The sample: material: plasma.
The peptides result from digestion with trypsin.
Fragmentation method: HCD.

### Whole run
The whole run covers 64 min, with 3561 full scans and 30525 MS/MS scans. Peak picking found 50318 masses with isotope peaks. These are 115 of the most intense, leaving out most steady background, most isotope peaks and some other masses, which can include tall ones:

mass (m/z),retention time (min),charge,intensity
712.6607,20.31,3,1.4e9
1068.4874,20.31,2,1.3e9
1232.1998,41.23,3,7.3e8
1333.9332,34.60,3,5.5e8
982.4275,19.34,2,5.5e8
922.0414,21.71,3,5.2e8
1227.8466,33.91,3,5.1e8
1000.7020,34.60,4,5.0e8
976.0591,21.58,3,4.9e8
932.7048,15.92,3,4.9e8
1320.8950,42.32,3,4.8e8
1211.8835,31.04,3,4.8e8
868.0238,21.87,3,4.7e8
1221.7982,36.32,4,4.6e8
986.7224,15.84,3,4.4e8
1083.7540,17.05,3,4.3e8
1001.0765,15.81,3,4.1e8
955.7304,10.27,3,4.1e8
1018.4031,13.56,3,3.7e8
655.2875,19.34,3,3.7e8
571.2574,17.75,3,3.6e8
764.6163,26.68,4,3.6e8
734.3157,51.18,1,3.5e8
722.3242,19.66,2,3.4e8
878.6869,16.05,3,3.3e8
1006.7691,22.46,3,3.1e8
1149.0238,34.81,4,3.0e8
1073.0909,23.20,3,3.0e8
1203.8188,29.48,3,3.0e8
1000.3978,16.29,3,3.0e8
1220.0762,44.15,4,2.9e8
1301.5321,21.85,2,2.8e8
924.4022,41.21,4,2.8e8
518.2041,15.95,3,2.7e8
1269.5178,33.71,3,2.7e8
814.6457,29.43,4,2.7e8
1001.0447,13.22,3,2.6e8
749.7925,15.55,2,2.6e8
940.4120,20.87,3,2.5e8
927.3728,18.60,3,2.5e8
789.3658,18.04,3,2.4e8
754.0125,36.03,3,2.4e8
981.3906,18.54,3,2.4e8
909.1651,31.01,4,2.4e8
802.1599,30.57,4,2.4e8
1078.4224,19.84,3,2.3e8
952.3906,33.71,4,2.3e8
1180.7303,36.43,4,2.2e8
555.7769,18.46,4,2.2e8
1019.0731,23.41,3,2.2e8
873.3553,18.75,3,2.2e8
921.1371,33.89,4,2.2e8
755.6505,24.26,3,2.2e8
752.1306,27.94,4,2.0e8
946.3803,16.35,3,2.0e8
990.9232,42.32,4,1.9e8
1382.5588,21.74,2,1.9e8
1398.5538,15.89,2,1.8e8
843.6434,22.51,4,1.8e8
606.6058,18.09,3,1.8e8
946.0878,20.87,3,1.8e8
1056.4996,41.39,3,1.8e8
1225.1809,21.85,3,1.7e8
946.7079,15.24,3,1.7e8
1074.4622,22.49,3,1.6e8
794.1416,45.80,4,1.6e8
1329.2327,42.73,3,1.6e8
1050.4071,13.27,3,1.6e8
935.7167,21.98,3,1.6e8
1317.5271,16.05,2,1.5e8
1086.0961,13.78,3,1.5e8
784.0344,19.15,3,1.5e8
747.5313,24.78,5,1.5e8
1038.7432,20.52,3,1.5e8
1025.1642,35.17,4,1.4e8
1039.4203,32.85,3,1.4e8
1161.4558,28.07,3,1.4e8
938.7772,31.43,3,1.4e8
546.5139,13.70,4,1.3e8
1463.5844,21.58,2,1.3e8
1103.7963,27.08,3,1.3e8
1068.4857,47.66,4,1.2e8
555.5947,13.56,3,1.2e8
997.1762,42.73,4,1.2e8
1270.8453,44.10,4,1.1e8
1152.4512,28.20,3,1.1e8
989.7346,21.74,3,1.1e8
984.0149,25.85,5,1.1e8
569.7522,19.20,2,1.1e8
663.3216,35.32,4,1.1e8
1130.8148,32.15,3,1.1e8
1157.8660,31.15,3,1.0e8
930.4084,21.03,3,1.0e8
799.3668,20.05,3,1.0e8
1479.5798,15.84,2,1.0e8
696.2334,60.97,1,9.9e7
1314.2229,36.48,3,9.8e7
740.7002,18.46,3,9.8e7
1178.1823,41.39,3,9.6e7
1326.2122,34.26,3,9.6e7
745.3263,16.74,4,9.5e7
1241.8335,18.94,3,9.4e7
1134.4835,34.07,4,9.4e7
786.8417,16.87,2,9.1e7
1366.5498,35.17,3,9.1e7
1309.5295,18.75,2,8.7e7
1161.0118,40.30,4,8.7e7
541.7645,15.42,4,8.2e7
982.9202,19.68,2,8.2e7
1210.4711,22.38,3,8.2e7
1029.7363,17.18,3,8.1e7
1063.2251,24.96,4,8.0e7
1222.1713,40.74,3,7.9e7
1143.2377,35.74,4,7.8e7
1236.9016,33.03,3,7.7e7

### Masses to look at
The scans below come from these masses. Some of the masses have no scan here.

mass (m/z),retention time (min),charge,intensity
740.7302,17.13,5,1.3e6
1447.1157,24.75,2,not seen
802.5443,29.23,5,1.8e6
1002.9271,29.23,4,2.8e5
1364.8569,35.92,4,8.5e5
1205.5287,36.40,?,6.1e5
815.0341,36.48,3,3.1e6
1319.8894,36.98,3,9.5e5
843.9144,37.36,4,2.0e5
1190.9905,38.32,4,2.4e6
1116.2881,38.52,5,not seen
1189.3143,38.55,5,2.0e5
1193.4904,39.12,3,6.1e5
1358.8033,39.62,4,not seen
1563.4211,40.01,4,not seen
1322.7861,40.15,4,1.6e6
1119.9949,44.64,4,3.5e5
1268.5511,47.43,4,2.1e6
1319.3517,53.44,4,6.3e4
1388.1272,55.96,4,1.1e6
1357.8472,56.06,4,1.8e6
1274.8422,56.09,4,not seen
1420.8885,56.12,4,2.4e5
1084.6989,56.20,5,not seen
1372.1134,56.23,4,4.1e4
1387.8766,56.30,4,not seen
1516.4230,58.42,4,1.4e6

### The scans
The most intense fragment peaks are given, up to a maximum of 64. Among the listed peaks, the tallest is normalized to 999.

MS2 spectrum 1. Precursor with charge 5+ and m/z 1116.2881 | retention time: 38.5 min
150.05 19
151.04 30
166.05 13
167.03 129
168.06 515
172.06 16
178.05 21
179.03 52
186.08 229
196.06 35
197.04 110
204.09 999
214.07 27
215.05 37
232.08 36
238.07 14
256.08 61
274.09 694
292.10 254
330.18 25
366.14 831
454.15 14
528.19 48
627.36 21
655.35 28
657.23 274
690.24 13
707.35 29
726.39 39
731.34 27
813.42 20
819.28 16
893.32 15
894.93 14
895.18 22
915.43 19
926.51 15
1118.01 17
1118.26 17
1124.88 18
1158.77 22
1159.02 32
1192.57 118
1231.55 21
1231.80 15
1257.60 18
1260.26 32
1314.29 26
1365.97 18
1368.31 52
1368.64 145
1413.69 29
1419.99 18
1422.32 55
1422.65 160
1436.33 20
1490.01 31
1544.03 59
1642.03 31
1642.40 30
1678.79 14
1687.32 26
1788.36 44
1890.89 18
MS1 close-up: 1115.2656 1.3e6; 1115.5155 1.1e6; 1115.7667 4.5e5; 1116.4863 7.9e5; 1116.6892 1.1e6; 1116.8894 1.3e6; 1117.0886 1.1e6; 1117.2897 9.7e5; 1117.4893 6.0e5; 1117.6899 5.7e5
Explained peaks:
  731.34 y6
  915.43 y8 +PS
  1257.60 y10 +WR
  1413.69 y12 +GV
  707.35 y12++
  655.35 b6
  726.39 b7 +A
  813.42 b8 +S
  926.51 b9 +I
  330.18 b3-H2O
  627.36 a6
  168.06 HexNAc-2H2O
  186.08 HexNAc-H2O
  204.09 HexNAc
  274.09 NeuAc-H2O
  292.10 NeuAc
  366.14 HexHexNAc
  528.19 Hex2HexNAc
  657.23 HexHexNAcNeuAc
  1124.88 Y0+++
  1192.57 Y1+++
  1260.26 Y2+++
  1314.29 Y3+++
  1422.32 Y5+++
  1788.36 Y1++
  1422.65 Y5+++ M+1
Candidate peptides: {"FSLLGHASISC[Carbamidomethyl]TVEN[Glycan:HexNAc4Hex5NeuAc2]ETIGVWRPSPPTC[Carbamidomethyl]EK": "90%"}

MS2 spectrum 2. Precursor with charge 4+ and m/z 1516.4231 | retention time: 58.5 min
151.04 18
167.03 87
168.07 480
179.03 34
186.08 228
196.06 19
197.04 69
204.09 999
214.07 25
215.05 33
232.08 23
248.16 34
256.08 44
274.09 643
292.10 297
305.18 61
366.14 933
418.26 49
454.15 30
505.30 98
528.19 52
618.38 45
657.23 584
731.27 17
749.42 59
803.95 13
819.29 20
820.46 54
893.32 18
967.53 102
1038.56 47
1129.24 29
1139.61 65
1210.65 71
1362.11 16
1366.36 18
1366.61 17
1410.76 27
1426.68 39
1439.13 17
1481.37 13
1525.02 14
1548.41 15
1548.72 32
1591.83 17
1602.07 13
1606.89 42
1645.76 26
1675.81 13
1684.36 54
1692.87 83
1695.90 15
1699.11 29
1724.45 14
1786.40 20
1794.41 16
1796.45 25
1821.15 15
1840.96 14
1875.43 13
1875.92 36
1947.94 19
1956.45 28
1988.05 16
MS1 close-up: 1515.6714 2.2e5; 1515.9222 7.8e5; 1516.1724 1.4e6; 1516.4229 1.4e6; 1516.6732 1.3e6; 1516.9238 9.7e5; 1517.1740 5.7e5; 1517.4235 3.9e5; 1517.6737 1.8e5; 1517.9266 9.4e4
Explained peaks:
  248.16 y2 +TK
  305.18 y3 +G
  418.26 y4 +L
  505.30 y5 +S
  618.38 y6 +L
  749.42 y7 +M
  820.46 y8 +A
  967.53 y9 +F
  1038.56 y10 +A
  1139.61 y11 +T
  1210.65 y12 +A
  1410.76 y14 +SI
  1606.89 y16 +PV
  803.95 y16++
  1988.05 y19 +FFS
  168.07 HexNAc-2H2O
  186.08 HexNAc-H2O
  204.09 HexNAc
  366.14 HexHexNAc
  528.19 Hex2HexNAc
  1692.87 Y1++
  1794.41 Y2++
  1875.43 Y3++
  1956.45 Y4++
  1875.92 Y3++ M+1
Candidate peptides: {"QLAHQSNSTNIFFSPVSIATAFAMLSLGTK, glycosylated (about 2880 Da of glycan, composition uncertain), taking the precursor as the M+1 isotope peak": "90%"}

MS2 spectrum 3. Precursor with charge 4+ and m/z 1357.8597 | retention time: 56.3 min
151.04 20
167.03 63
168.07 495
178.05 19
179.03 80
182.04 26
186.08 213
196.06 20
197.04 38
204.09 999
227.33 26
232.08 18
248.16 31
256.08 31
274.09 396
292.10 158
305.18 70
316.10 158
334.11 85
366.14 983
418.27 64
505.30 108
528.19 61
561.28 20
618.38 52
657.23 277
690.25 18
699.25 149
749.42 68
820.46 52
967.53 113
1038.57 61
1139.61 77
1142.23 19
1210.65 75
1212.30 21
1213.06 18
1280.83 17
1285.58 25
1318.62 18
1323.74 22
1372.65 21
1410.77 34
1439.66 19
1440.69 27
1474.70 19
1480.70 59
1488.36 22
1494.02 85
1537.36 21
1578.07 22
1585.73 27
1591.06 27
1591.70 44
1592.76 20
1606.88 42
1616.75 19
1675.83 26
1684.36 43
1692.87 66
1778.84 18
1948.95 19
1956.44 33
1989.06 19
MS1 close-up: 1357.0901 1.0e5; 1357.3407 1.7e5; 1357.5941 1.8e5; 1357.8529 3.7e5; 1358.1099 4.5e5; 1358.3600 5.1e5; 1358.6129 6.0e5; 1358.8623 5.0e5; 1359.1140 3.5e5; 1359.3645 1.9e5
Explained peaks:
  248.16 y2 +TK
  305.18 y3 +G
  418.27 y4 +L
  505.30 y5 +S
  618.38 y6 +L
  749.42 y7 +M
  820.46 y8 +A
  967.53 y9 +F
  1038.57 y10 +A
  1139.61 y11 +T
  1210.65 y12 +A
  1323.74 y13 +I
  1410.77 y14 +S
  1606.88 y16 +PV
  561.28 b5-NH3
  168.07 HexNAc-2H2O
  186.08 HexNAc-H2O
  204.09 HexNAc
  274.09 NeuAc-H2O
  292.10 NeuAc
  366.14 HexHexNAc
  528.19 Hex2HexNAc
  657.23 HexHexNAcNeuAc
  1692.87 Y1++
  1956.44 Y4++
Candidate peptides: {"QLAHQSN[Glycan:HexNAc5Hex4NeuAc2]STNIFFSPVSIATAFAMLSLGTK as its M+1 isotope": "90%"}

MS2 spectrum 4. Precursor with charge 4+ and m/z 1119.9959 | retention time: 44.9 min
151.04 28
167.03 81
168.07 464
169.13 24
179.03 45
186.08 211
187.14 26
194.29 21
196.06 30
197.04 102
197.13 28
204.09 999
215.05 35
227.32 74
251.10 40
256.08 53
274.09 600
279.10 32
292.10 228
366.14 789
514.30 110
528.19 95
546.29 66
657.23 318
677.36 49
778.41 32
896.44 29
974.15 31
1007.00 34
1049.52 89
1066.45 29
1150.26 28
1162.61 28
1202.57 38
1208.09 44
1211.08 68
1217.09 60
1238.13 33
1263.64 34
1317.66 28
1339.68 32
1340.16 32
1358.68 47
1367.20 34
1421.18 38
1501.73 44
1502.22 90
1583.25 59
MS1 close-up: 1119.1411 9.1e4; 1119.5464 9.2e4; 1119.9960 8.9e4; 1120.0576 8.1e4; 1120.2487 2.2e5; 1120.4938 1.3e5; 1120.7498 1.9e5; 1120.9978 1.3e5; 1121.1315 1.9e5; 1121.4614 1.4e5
Explained peaks:
  514.30 y5
  677.36 y6 +Y
  778.41 y7 +T
  1049.52 y10 +DGV
  1162.61 y11 +I
  1263.64 y12 +T
  896.44 b8
  168.07 HexNAc-2H2O
  186.08 HexNAc-H2O
  204.09 HexNAc
  274.09 NeuAc-H2O
  292.10 NeuAc
  366.14 HexHexNAc
  528.19 Hex2HexNAc
  657.23 HexHexNAcNeuAc
  1238.13 Y1++
  1339.68 Y2++
  1501.73 Y4++
  1502.22 Y4++ M+1
Candidate peptides: {"TAFITN[Glycan:HexNAc4Hex5NeuAc2]FTLTIDGVTYPGNVK": "90%"}

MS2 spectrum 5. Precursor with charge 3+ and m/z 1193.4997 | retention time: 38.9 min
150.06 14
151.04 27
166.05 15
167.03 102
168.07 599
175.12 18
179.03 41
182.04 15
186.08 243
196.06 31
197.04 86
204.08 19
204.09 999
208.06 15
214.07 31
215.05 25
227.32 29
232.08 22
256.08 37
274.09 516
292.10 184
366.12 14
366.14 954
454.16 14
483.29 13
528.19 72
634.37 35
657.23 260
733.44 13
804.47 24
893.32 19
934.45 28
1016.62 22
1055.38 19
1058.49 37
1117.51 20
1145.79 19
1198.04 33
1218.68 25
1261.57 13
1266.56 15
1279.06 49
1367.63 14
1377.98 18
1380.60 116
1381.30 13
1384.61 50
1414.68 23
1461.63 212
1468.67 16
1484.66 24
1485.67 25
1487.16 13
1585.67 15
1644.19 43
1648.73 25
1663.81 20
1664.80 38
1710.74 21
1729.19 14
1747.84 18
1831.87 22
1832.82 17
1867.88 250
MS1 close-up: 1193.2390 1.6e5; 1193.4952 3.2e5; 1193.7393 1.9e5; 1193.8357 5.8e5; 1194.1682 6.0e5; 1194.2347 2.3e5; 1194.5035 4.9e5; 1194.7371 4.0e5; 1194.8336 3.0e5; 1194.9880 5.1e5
Explained peaks:
  175.12 y1 +R
  634.37 y6
  733.44 y7 +V
  804.47 y8 +A
  1016.62 y10 +VL
  1218.68 y12 +SD
  168.07 HexNAc-2H2O
  186.08 HexNAc-H2O
  204.09 HexNAc
  274.09 NeuAc-H2O
  292.10 NeuAc
  366.14 HexHexNAc
  528.19 Hex2HexNAc
  657.23 HexHexNAcNeuAc
  934.45 Y1++
  1198.04 Y4++
  1279.06 Y5++
  1664.80 Y0
  1867.88 Y1
Candidate peptides: {"GC[Carbamidomethyl]N[Glycan:HexNAc4Hex5NeuAc1]DSDVLAVAGFALR": "90%"}

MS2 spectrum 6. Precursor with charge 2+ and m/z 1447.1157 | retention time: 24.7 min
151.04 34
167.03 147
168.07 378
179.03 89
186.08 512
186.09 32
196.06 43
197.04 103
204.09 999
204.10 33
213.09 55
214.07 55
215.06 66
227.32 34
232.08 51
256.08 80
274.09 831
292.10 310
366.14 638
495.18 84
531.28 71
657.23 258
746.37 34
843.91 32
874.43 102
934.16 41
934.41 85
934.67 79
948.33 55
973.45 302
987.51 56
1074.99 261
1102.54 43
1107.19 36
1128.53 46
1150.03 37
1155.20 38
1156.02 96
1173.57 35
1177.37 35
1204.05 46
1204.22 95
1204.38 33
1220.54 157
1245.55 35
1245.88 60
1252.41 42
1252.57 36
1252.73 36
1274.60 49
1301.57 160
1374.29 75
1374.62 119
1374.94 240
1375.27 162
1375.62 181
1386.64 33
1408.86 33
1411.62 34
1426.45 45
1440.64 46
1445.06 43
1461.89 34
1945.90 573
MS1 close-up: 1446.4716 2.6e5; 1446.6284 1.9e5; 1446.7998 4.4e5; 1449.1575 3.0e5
Explained peaks:
  531.28 y5
  746.37 y7 +NT
  874.43 y9 +GA
  987.51 y10 +I
  1102.54 y11 +D
  1173.57 y12 +A
  843.91 y17++
  168.07 HexNAc-2H2O
  186.08 HexNAc-H2O
  204.09 HexNAc
  274.09 NeuAc-H2O
  292.10 NeuAc
  366.14 HexHexNAc
  657.23 HexHexNAcNeuAc
  973.45 Y0++
  1074.99 Y1++
  1945.90 Y0
  186.09 internal AN
  213.09 internal PD
Candidate peptides: {"DGSPDVTTADIGANTPDATK, carrying O-linked sugar of composition HexNAc1Hex1NeuAc2 (+947.323 Da) at an undetermined site": "90%"}

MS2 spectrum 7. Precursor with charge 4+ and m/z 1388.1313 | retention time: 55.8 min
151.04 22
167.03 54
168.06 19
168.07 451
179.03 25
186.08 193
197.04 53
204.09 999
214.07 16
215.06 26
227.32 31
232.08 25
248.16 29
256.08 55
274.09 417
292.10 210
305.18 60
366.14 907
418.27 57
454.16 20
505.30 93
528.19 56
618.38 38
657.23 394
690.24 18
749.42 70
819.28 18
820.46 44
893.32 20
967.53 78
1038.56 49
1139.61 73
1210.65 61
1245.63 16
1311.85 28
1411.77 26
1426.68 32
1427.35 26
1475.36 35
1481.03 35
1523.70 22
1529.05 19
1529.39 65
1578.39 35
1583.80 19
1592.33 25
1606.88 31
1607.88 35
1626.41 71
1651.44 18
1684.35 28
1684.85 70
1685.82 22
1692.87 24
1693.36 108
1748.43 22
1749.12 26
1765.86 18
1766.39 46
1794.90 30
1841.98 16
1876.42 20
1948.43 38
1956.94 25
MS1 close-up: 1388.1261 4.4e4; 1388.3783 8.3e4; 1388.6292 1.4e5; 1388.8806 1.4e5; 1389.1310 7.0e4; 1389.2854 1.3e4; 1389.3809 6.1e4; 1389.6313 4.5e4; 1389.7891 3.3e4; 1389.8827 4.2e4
Explained peaks: none made
Candidate peptides: no reliable match

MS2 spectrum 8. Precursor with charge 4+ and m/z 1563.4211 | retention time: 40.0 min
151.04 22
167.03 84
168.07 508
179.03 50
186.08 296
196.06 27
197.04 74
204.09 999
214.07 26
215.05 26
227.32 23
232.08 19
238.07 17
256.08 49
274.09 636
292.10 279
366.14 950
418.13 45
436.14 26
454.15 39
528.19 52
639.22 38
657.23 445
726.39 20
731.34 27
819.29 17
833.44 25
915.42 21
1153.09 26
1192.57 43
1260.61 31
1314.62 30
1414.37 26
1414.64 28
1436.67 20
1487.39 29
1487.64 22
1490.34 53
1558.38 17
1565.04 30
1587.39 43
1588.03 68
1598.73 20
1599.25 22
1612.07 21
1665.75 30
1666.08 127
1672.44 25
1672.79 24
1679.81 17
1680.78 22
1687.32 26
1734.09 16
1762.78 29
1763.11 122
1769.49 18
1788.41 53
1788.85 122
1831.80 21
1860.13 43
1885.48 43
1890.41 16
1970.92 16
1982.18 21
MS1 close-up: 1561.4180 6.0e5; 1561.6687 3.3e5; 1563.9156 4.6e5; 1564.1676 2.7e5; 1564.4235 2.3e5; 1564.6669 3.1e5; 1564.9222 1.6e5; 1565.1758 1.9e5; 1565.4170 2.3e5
Explained peaks: none made
Candidate peptides: no reliable match

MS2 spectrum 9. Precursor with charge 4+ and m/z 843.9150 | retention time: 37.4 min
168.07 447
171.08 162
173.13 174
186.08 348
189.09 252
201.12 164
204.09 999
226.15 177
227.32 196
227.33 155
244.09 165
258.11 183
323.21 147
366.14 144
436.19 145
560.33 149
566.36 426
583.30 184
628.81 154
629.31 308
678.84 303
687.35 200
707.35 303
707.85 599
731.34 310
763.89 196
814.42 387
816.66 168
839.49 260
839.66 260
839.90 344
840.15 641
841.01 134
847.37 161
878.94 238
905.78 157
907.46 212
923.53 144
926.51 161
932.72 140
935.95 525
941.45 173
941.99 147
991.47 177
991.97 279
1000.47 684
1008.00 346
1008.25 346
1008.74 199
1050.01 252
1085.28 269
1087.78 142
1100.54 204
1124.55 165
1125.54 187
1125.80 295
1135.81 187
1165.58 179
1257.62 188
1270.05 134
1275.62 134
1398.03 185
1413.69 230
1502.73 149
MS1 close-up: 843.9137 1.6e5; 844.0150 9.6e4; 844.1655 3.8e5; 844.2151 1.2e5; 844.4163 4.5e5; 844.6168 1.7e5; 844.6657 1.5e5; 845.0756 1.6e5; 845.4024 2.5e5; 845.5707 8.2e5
Explained peaks:
  436.19 y3 +C[Carbamidomethyl]EK
  731.34 y6 +PPT
  1257.62 y10
  629.31 y10++
  678.84 y11++ +V
  1413.69 y12 +G
  707.35 y12++
  763.89 y13++ +I
  814.42 y14++ +T
  878.94 y15++ +E
  935.95 y16++ +N
  1000.47 y17++ +E
  1050.01 y18++ +V
  1100.54 y19++ +T
  926.51 b9
  687.35 b13++
  1502.73 b14 +E
  991.47 y17-H2O++
  991.97 y17-NH3++
  628.81 b12-H2O++
  839.66 prec-NH3++++
Candidate peptides: {"FSLLGHASISC[Carbamidomethyl]TVENETIGVWRPSPPTC[Carbamidomethyl]EK": "90%"}

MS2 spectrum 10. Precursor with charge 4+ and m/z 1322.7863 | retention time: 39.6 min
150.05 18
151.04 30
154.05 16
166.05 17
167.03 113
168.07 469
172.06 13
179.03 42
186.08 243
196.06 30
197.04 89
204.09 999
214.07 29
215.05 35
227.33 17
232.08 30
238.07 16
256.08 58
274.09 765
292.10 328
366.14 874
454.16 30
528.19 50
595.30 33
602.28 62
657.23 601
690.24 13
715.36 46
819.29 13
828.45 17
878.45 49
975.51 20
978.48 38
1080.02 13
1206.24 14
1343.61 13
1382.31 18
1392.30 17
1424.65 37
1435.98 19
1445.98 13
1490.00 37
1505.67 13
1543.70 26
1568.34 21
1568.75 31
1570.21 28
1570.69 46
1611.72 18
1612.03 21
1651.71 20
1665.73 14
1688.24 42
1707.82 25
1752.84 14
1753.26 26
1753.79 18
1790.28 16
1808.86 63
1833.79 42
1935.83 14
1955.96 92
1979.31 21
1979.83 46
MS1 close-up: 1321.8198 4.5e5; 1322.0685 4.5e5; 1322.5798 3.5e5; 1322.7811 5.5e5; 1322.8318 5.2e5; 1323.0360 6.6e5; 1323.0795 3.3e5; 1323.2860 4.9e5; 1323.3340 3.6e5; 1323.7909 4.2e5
Explained peaks:
  602.28 y5
  715.36 y6 +L
  828.45 y7 +I
  975.51 y8 +F
  168.07 HexNAc-2H2O
  186.08 HexNAc-H2O
  204.09 HexNAc
  274.09 NeuAc-H2O
  292.10 NeuAc
  366.14 HexHexNAc
  528.19 Hex2HexNAc
  657.23 HexHexNAcNeuAc
  978.48 Y1++
  1080.02 Y2++
  1955.96 Y1
Candidate peptides: {"YTGNASALFILPDQDK, glycosylated (about 3535 Da of glycan, composition uncertain)": "90%"}

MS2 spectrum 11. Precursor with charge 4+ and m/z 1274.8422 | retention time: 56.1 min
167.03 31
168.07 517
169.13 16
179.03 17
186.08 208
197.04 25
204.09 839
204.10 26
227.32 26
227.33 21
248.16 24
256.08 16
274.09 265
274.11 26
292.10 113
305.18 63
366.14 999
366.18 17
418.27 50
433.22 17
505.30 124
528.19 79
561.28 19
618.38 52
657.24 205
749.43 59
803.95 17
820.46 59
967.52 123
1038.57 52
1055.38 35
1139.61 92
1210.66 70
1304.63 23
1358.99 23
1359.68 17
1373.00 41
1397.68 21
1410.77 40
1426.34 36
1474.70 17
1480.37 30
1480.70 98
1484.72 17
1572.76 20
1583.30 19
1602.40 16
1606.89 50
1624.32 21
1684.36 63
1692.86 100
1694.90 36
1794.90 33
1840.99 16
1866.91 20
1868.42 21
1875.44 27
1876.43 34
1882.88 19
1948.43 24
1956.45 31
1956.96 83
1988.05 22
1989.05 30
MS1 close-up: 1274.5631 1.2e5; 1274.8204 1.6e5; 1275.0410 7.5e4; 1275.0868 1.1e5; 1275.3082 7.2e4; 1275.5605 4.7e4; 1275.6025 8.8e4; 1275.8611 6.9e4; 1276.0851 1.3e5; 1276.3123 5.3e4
Explained peaks:
  248.16 y2 +TK
  305.18 y3 +G
  418.27 y4 +L
  505.30 y5 +S
  618.38 y6 +L
  749.43 y7 +M
  820.46 y8 +A
  967.52 y9 +F
  1038.57 y10 +A
  1139.61 y11 +T
  1210.66 y12 +A
  1410.77 y14 +SI
  1606.89 y16 +PV
  803.95 y16++
  1840.99 y18 +FS
  1988.05 y19 +F
  433.22 b4-NH3
  561.28 b5-NH3
  168.07 HexNAc-2H2O
  186.08 HexNAc-H2O
  204.09 HexNAc
  274.09 NeuAc-H2O
  292.10 NeuAc
  366.14 HexHexNAc
  528.19 Hex2HexNAc
  657.24 HexHexNAcNeuAc
  1304.63 Y4+++
  1692.86 Y1++
  1875.44 Y3++
  1956.45 Y4++
  1956.96 Y4++ M+1
  1989.05 y19 M+1
Candidate peptides: {"QLAHQSN[Glycan:HexNAc4Hex5NeuAc1]STNIFFSPVSIATAFAMLSLGTK as its M+1 isotope": "90%"}

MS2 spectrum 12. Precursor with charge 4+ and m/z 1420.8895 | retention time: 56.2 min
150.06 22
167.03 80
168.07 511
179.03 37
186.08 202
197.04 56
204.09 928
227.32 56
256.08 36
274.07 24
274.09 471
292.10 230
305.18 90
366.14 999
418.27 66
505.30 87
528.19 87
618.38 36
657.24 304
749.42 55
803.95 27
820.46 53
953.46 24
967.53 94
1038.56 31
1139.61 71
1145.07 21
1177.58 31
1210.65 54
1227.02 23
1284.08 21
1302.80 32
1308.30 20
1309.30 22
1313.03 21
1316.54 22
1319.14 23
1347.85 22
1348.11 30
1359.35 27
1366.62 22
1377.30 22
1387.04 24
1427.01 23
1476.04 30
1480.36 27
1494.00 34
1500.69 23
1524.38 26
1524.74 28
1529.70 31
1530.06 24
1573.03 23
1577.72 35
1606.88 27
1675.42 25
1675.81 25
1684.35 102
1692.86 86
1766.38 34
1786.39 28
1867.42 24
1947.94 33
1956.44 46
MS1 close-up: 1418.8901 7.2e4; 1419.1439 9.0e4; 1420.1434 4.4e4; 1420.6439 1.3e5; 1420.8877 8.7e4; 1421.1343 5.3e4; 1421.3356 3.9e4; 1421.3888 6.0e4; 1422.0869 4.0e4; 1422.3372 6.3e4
Explained peaks:
  305.18 y3 +GTK
  418.27 y4 +L
  505.30 y5 +S
  618.38 y6 +L
  749.42 y7 +M
  820.46 y8 +A
  967.53 y9 +F
  1038.56 y10 +A
  1139.61 y11 +T
  1210.65 y12 +A
  1606.88 y16
  803.95 y16++
  168.07 HexNAc-2H2O
  186.08 HexNAc-H2O
  204.09 HexNAc
  366.14 HexHexNAc
  528.19 Hex2HexNAc
  1692.86 Y1++
  1867.42 Y2+Fuc++
  1956.44 Y4++
Candidate peptides: {"QLAHQSNSTNIFFSPVSIATAFAMLSLGTK with an N-glycan of about 2499 Da, composition not settled": "90%"}

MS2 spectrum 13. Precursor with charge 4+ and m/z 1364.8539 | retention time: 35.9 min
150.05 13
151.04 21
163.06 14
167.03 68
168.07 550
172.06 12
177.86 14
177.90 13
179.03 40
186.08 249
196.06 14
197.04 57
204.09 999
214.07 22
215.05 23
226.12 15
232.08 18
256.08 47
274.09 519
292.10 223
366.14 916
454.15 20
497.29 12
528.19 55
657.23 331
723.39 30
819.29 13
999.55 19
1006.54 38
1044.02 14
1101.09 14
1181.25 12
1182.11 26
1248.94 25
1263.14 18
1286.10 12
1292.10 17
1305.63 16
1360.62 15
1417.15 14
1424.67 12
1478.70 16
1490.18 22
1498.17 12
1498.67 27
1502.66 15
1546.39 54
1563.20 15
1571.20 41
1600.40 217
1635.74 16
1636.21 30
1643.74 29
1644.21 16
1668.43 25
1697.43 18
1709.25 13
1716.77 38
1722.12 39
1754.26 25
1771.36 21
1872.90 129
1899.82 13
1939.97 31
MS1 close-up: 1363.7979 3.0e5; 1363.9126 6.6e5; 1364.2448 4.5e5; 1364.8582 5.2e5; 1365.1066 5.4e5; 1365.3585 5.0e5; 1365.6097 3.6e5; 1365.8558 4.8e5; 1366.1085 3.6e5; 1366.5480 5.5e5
Explained peaks: none made
Candidate peptides: no reliable match

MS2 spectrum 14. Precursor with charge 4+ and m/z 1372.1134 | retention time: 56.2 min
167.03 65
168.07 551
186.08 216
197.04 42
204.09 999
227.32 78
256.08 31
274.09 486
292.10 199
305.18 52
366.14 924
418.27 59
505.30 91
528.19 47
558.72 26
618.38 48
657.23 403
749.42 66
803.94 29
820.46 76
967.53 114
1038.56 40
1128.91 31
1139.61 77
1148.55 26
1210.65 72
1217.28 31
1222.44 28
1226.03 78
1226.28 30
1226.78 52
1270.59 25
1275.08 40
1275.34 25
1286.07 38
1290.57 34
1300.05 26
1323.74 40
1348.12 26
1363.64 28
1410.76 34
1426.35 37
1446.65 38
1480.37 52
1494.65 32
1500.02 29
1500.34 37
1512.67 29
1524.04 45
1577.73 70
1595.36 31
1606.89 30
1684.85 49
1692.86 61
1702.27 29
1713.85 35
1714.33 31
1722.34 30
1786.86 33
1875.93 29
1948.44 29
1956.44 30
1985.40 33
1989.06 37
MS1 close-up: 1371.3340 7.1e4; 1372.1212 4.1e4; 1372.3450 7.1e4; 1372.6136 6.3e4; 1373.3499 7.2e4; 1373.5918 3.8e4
Explained peaks:
  305.18 y3 +GTK
  418.27 y4 +L
  505.30 y5 +S
  618.38 y6 +L
  749.42 y7 +M
  820.46 y8 +A
  967.53 y9 +F
  1038.56 y10 +A
  1139.61 y11 +T
  1210.65 y12 +A
  1323.74 y13 +I
  1410.76 y14 +S
  1606.89 y16 +PV
  803.94 y16++
  168.07 HexNAc-2H2O
  186.08 HexNAc-H2O
  204.09 HexNAc
  274.09 NeuAc-H2O
  292.10 NeuAc
  366.14 HexHexNAc
  528.19 Hex2HexNAc
  657.23 HexHexNAcNeuAc
  1128.91 Y1+++
  1692.86 Y1++
  1956.44 Y4++
Candidate peptides: {"QLAHQSNSTNIFFSPVSIATAFAMLSLGTK carrying about 2304 Da of N-glycan of unsettled composition": "90%"}

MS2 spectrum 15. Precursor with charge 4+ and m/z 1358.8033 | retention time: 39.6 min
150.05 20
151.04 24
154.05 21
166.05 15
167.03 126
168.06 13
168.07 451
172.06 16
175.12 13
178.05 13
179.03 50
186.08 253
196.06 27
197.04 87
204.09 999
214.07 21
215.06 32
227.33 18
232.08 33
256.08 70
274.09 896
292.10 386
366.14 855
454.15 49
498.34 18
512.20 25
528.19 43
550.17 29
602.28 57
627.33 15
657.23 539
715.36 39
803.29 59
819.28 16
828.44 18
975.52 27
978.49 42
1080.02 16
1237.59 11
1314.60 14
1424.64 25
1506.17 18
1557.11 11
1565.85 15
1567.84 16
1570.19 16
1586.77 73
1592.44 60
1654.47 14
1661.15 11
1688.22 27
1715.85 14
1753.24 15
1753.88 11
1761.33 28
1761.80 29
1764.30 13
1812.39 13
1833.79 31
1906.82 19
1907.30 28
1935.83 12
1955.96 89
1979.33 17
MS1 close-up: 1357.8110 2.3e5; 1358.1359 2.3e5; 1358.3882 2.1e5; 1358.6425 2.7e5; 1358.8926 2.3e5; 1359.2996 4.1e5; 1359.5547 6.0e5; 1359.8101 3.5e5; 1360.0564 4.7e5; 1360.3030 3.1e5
Explained peaks:
  602.28 y5
  715.36 y6 +L
  828.44 y7 +I
  975.52 y8 +F
  168.07 HexNAc-2H2O
  186.08 HexNAc-H2O
  204.09 HexNAc
  274.09 NeuAc-H2O
  292.10 NeuAc
  366.14 HexHexNAc
  528.19 Hex2HexNAc
  657.23 HexHexNAcNeuAc
  978.49 Y1++
  1080.02 Y2++
  1955.96 Y1
Candidate peptides: {"YTGNASALFILPDQDK carrying about 3679 Da of N-glycan of unsettled composition": "90%"}

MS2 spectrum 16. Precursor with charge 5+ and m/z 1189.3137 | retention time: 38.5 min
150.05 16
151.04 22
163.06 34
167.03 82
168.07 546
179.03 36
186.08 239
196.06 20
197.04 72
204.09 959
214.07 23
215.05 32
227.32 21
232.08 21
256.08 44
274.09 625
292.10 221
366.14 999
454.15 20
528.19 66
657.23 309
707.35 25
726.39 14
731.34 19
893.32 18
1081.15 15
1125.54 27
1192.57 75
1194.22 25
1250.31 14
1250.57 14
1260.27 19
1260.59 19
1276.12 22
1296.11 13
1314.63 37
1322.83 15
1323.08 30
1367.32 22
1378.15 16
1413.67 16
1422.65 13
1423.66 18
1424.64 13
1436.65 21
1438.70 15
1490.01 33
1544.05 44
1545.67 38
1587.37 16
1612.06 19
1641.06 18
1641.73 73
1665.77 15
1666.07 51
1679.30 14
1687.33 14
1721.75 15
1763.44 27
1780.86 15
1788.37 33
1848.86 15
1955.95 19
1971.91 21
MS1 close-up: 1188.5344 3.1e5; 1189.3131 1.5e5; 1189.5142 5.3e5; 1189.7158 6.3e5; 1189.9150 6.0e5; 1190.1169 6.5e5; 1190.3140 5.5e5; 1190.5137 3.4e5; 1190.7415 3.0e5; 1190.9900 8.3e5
Explained peaks: none made
Candidate peptides: not identified

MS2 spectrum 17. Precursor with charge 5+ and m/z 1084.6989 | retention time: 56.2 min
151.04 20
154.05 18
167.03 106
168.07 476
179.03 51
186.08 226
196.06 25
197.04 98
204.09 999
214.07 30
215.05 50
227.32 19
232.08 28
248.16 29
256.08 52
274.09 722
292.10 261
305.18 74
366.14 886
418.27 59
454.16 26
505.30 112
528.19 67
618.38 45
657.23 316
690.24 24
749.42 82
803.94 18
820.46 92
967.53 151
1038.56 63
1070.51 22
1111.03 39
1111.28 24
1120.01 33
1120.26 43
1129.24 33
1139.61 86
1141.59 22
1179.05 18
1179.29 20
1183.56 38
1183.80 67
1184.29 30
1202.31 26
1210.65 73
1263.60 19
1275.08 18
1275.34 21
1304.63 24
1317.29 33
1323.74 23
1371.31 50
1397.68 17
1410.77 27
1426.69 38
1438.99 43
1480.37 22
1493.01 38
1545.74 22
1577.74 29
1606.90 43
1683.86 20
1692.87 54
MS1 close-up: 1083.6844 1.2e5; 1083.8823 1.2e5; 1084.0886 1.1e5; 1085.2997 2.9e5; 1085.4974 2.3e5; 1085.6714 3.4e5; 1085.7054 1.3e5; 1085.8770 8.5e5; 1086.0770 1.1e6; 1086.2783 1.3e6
Explained peaks:
  248.16 y2 +TK
  305.18 y3 +G
  418.27 y4 +L
  505.30 y5 +S
  618.38 y6 +L
  749.42 y7 +M
  820.46 y8 +A
  967.53 y9 +F
  1038.56 y10 +A
  1139.61 y11 +T
  1210.65 y12 +A
  1323.74 y13 +I
  1410.77 y14 +S
  1606.90 y16 +PV
  803.94 y16++
  168.07 HexNAc-2H2O
  186.08 HexNAc-H2O
  204.09 HexNAc
  274.09 NeuAc-H2O
  292.10 NeuAc
  366.14 HexHexNAc
  528.19 Hex2HexNAc
  657.23 HexHexNAcNeuAc
  1304.63 Y4+++
  1692.87 Y1++
Candidate peptides: {"QLAHQSNSTNIFFSPVSIATAFAMLSLGTK plus an N-glycan near 2238 Da; its composition is open": "90%"}

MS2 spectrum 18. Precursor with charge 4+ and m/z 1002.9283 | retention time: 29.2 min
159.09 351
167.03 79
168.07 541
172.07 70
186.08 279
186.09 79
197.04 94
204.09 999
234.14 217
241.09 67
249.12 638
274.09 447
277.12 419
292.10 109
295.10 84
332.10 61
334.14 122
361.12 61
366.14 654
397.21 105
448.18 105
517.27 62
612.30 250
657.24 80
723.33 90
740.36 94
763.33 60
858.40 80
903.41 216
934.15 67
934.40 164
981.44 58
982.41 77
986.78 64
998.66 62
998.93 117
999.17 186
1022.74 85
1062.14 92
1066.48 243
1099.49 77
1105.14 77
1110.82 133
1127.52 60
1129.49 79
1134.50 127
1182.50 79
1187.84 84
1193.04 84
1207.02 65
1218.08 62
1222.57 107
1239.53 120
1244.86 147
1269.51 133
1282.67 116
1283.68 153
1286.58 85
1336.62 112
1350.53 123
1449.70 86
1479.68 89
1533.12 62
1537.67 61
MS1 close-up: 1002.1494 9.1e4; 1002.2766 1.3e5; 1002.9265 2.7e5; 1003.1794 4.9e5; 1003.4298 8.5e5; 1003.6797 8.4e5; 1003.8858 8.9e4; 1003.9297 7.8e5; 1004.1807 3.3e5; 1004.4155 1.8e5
Explained peaks:
  234.14 y2 +SK
  397.21 y3 +Y
  612.30 y6 +GGT
  740.36 y7 +Q
  903.41 y8 +Y
  1066.48 y9 +Y
  1222.57 y11 +GV
  1336.62 y12 +N
  1449.70 y13 +L
  1127.52 y20++
  1193.04 y21++ +M
  1479.68 y26++
  986.78 y26+++
  1110.82 y29+++ +EQD
  1134.50 y30+++ +A
  1187.84 y31+++ +C[Carbamidomethyl]
  1244.86 y33+++ +GN
  277.12 b2 +FE
  334.14 b3 +G
  448.18 b4 +N
  723.33 y7-NH3
  249.12 a2
  998.66 prec-NH3++++
  332.10 internal GNC[Carbamidomethyl]
  361.12 internal C[Carbamidomethyl]AE
  159.09 immonium W
Candidate peptides: {"FEGNC[Carbamidomethyl]AEQDGSGWWMNKC[Carbamidomethyl]HAGHLNGVYYQGGTYSK": "99%"}

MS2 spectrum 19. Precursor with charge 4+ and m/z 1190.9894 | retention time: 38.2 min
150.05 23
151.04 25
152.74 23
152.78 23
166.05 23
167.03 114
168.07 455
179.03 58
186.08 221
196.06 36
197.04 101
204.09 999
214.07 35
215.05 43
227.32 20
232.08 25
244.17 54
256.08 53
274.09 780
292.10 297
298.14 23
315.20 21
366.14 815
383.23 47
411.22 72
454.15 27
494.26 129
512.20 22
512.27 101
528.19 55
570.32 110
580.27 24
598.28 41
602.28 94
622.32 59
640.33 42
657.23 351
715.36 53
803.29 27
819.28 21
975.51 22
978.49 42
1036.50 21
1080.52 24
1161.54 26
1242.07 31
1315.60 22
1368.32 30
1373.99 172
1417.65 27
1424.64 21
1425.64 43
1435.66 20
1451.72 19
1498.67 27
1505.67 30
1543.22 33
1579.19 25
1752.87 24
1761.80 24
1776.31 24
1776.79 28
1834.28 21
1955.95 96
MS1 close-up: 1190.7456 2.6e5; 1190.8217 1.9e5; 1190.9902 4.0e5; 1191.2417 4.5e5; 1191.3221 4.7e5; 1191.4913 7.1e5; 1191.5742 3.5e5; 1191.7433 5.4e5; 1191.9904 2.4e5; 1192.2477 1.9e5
Explained peaks:
  602.28 y5
  715.36 y6 +L
  975.51 y8 +FI
  168.07 HexNAc-2H2O
  186.08 HexNAc-H2O
  204.09 HexNAc
  274.09 NeuAc-H2O
  292.10 NeuAc
  366.14 HexHexNAc
  512.20 HexHexNAcFuc
  528.19 Hex2HexNAc
  657.23 HexHexNAcNeuAc
  978.49 Y1++
  1242.07 Y4++
  1752.87 Y0
  1955.95 Y1
Candidate peptides: {"YTGN[Glycan:HexNAc5Hex6Fuc1NeuAc3]ASALFILPDQDK as its M+1 isotope": "90%"}

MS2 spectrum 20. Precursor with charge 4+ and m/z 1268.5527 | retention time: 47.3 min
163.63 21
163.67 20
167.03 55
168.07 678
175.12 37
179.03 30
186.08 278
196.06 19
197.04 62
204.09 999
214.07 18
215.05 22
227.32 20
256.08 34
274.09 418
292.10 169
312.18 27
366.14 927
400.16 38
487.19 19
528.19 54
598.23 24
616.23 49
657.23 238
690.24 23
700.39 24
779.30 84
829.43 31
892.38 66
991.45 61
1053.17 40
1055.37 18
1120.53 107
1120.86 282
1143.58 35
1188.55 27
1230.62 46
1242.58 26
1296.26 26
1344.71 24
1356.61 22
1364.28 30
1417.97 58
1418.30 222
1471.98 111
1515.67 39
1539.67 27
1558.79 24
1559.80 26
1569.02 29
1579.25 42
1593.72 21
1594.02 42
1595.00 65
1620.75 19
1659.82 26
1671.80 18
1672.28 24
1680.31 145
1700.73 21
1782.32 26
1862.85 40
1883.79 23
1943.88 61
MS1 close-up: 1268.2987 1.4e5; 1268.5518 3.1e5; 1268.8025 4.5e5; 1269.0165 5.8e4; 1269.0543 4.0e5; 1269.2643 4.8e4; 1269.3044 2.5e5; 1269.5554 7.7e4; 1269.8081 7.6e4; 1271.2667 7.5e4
Explained peaks:
  175.12 y1 +R
  312.18 y2 +H
  700.39 y5 +QFL
  829.43 y6 +E
  1143.58 y9 +SQV
  1230.62 y10 +S
  1558.79 y13 +SQL
  1659.82 y14 +T
  400.16 b3 +DFH
  487.19 b4 +S
  616.23 b5 +E
  779.30 b6 +Y
  892.38 b7 +I
  991.45 b8 +V
  598.23 b5-H2O
  168.07 HexNAc-2H2O
  186.08 HexNAc-H2O
  204.09 HexNAc
  274.09 NeuAc-H2O
  292.10 NeuAc
  366.14 HexHexNAc
  528.19 Hex2HexNAc
  657.23 HexHexNAcNeuAc
  1120.53 Y1+++
  1296.26 Y4+++
  1680.31 Y1++
  1862.85 Y3++
  1943.88 Y4++
  1120.86 Y1+++ M+1
  1559.80 y13 M+1
Candidate peptides: {"DFHSEYIVSASN[Glycan:HexNAc4Hex5NeuAc1]FTSQLSSQVEQFLHR as its M+1 isotope": "90%"}

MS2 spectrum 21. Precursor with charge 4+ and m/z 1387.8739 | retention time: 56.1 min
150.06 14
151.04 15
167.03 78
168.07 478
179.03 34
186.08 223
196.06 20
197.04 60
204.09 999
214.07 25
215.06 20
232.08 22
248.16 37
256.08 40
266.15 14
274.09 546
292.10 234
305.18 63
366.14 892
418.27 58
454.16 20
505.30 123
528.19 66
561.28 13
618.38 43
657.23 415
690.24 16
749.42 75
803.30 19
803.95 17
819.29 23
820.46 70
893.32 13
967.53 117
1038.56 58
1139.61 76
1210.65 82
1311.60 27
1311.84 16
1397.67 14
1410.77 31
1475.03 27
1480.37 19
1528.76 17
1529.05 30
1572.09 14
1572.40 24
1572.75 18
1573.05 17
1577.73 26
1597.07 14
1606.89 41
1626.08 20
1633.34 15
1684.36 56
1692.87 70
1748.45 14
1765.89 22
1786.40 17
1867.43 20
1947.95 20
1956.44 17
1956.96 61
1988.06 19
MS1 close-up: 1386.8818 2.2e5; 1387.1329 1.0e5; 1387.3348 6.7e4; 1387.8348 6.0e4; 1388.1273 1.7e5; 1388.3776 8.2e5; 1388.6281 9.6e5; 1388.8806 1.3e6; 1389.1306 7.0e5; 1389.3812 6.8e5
Explained peaks:
  248.16 y2 +TK
  305.18 y3 +G
  418.27 y4 +L
  505.30 y5 +S
  618.38 y6 +L
  749.42 y7 +M
  820.46 y8 +A
  967.53 y9 +F
  1038.56 y10 +A
  1139.61 y11 +T
  1210.65 y12 +A
  1410.77 y14 +SI
  1606.89 y16 +PV
  803.95 y16++
  1988.06 y19 +FFS
  561.28 b5-NH3
  168.07 HexNAc-2H2O
  186.08 HexNAc-H2O
  204.09 HexNAc
  274.09 NeuAc-H2O
  292.10 NeuAc
  366.14 HexHexNAc
  528.19 Hex2HexNAc
  657.23 HexHexNAcNeuAc
  1692.87 Y1++
  1956.44 Y4++
  1956.96 Y4++ M+1
Candidate peptides: {"QLAHQSNSTNIFFSPVSIATAFAMLSLGTK with an N-glycan of about 2367 Da, composition not settled": "90%"}

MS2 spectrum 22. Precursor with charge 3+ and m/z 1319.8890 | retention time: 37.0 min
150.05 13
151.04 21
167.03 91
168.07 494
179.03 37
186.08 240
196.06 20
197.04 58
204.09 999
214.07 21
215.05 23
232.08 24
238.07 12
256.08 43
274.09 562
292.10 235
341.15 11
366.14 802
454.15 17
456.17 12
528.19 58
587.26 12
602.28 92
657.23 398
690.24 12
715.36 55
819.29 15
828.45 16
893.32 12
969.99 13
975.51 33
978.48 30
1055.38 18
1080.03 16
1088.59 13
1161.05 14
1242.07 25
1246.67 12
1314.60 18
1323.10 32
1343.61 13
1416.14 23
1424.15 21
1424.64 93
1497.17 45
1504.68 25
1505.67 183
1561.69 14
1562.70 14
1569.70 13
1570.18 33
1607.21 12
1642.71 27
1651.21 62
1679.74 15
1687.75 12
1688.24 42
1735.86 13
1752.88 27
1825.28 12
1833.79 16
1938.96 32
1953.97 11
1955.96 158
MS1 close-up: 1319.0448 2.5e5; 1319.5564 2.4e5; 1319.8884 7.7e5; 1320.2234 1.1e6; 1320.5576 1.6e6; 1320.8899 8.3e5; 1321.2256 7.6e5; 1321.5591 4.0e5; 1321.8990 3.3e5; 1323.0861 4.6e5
Explained peaks:
  602.28 y5
  715.36 y6 +L
  828.45 y7 +I
  975.51 y8 +F
  1088.59 y9 +L
  1246.67 y11 +SA
  168.07 HexNAc-2H2O
  186.08 HexNAc-H2O
  204.09 HexNAc
  274.09 NeuAc-H2O
  292.10 NeuAc
  366.14 HexHexNAc
  528.19 Hex2HexNAc
  657.23 HexHexNAcNeuAc
  978.48 Y1++
  1080.03 Y2++
  1161.05 Y3++
  1242.07 Y4++
  1323.10 Y5++
  1752.88 Y0
  1955.96 Y1
  341.15 internal PDQ
  456.17 internal PDQD
Candidate peptides: {"YTGN[Glycan:HexNAc4Hex5NeuAc2]ASALFILPDQDK": "90%"}

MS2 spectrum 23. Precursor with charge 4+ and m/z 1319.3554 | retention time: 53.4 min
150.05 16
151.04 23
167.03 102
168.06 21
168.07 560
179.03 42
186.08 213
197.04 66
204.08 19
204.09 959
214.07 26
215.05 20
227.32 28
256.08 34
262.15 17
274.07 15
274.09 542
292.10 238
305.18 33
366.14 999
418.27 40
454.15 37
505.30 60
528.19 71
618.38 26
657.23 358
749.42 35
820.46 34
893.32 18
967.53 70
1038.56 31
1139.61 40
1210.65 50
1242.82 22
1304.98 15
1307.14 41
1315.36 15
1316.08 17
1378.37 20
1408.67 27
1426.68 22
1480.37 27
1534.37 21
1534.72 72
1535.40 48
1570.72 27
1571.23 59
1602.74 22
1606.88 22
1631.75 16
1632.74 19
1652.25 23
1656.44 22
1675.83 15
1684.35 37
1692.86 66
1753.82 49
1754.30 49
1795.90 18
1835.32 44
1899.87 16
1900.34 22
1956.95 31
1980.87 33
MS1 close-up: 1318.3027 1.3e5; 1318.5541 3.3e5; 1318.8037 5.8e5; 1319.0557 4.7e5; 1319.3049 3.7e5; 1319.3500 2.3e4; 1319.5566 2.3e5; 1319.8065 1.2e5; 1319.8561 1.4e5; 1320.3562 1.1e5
Explained peaks: none made
Candidate peptides: no confident match

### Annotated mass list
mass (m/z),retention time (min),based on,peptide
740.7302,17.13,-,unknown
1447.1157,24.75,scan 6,"DGSPDVTTADIGANTPDATK and O-linked sugar of composition HexNAc1Hex1NeuAc2 (+947.323 Da), position not fixed by the fragments"
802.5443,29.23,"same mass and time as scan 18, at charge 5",FEGNC[Carbamidomethyl]AEQDGSGWWMNKC[Carbamidomethyl]HAGHLNGVYYQGGTYSK
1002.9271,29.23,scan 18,FEGNC[Carbamidomethyl]AEQDGSGWWMNKC[Carbamidomethyl]HAGHLNGVYYQGGTYSK
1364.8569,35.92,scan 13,unknown
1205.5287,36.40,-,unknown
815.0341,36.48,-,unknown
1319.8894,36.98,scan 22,YTGN[Glycan:HexNAc4Hex5NeuAc2]ASALFILPDQDK
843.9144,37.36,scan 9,FSLLGHASISC[Carbamidomethyl]TVENETIGVWRPSPPTC[Carbamidomethyl]EK
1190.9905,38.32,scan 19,YTGN[Glycan:HexNAc5Hex6Fuc1NeuAc3]ASALFILPDQDK as its M+1 isotope
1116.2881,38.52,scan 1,FSLLGHASISC[Carbamidomethyl]TVEN[Glycan:HexNAc4Hex5NeuAc2]ETIGVWRPSPPTC[Carbamidomethyl]EK
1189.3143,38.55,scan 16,unknown
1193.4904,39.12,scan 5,GC[Carbamidomethyl]N[Glycan:HexNAc4Hex5NeuAc1]DSDVLAVAGFALR
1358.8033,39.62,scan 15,"YTGNASALFILPDQDK, glycosylated (about 3679 Da of glycan, composition uncertain)"
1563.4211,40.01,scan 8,unknown
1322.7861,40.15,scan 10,YTGNASALFILPDQDK plus an N-glycan near 3535 Da; its composition is open
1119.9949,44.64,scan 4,TAFITN[Glycan:HexNAc4Hex5NeuAc2]FTLTIDGVTYPGNVK
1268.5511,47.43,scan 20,DFHSEYIVSASN[Glycan:HexNAc4Hex5NeuAc1]FTSQLSSQVEQFLHR as its M+1 isotope
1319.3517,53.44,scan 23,unknown
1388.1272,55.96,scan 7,unknown
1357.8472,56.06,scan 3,QLAHQSN[Glycan:HexNAc5Hex4NeuAc2]STNIFFSPVSIATAFAMLSLGTK as its M+1 isotope
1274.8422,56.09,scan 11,QLAHQSN[Glycan:HexNAc4Hex5NeuAc1]STNIFFSPVSIATAFAMLSLGTK as its M+1 isotope
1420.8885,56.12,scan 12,"QLAHQSNSTNIFFSPVSIATAFAMLSLGTK, glycosylated (about 2499 Da of glycan, composition uncertain)"
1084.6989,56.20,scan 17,"QLAHQSNSTNIFFSPVSIATAFAMLSLGTK, glycosylated (about 2238 Da of glycan, composition uncertain)"
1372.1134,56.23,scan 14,"QLAHQSNSTNIFFSPVSIATAFAMLSLGTK, glycosylated (about 2304 Da of glycan, composition uncertain)"
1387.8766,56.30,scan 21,QLAHQSNSTNIFFSPVSIATAFAMLSLGTK carrying about 2367 Da of N-glycan of unsettled composition
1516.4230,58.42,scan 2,"QLAHQSNSTNIFFSPVSIATAFAMLSLGTK, glycosylated (about 2880 Da of glycan, composition uncertain), taking the precursor as the M+1 isotope peak"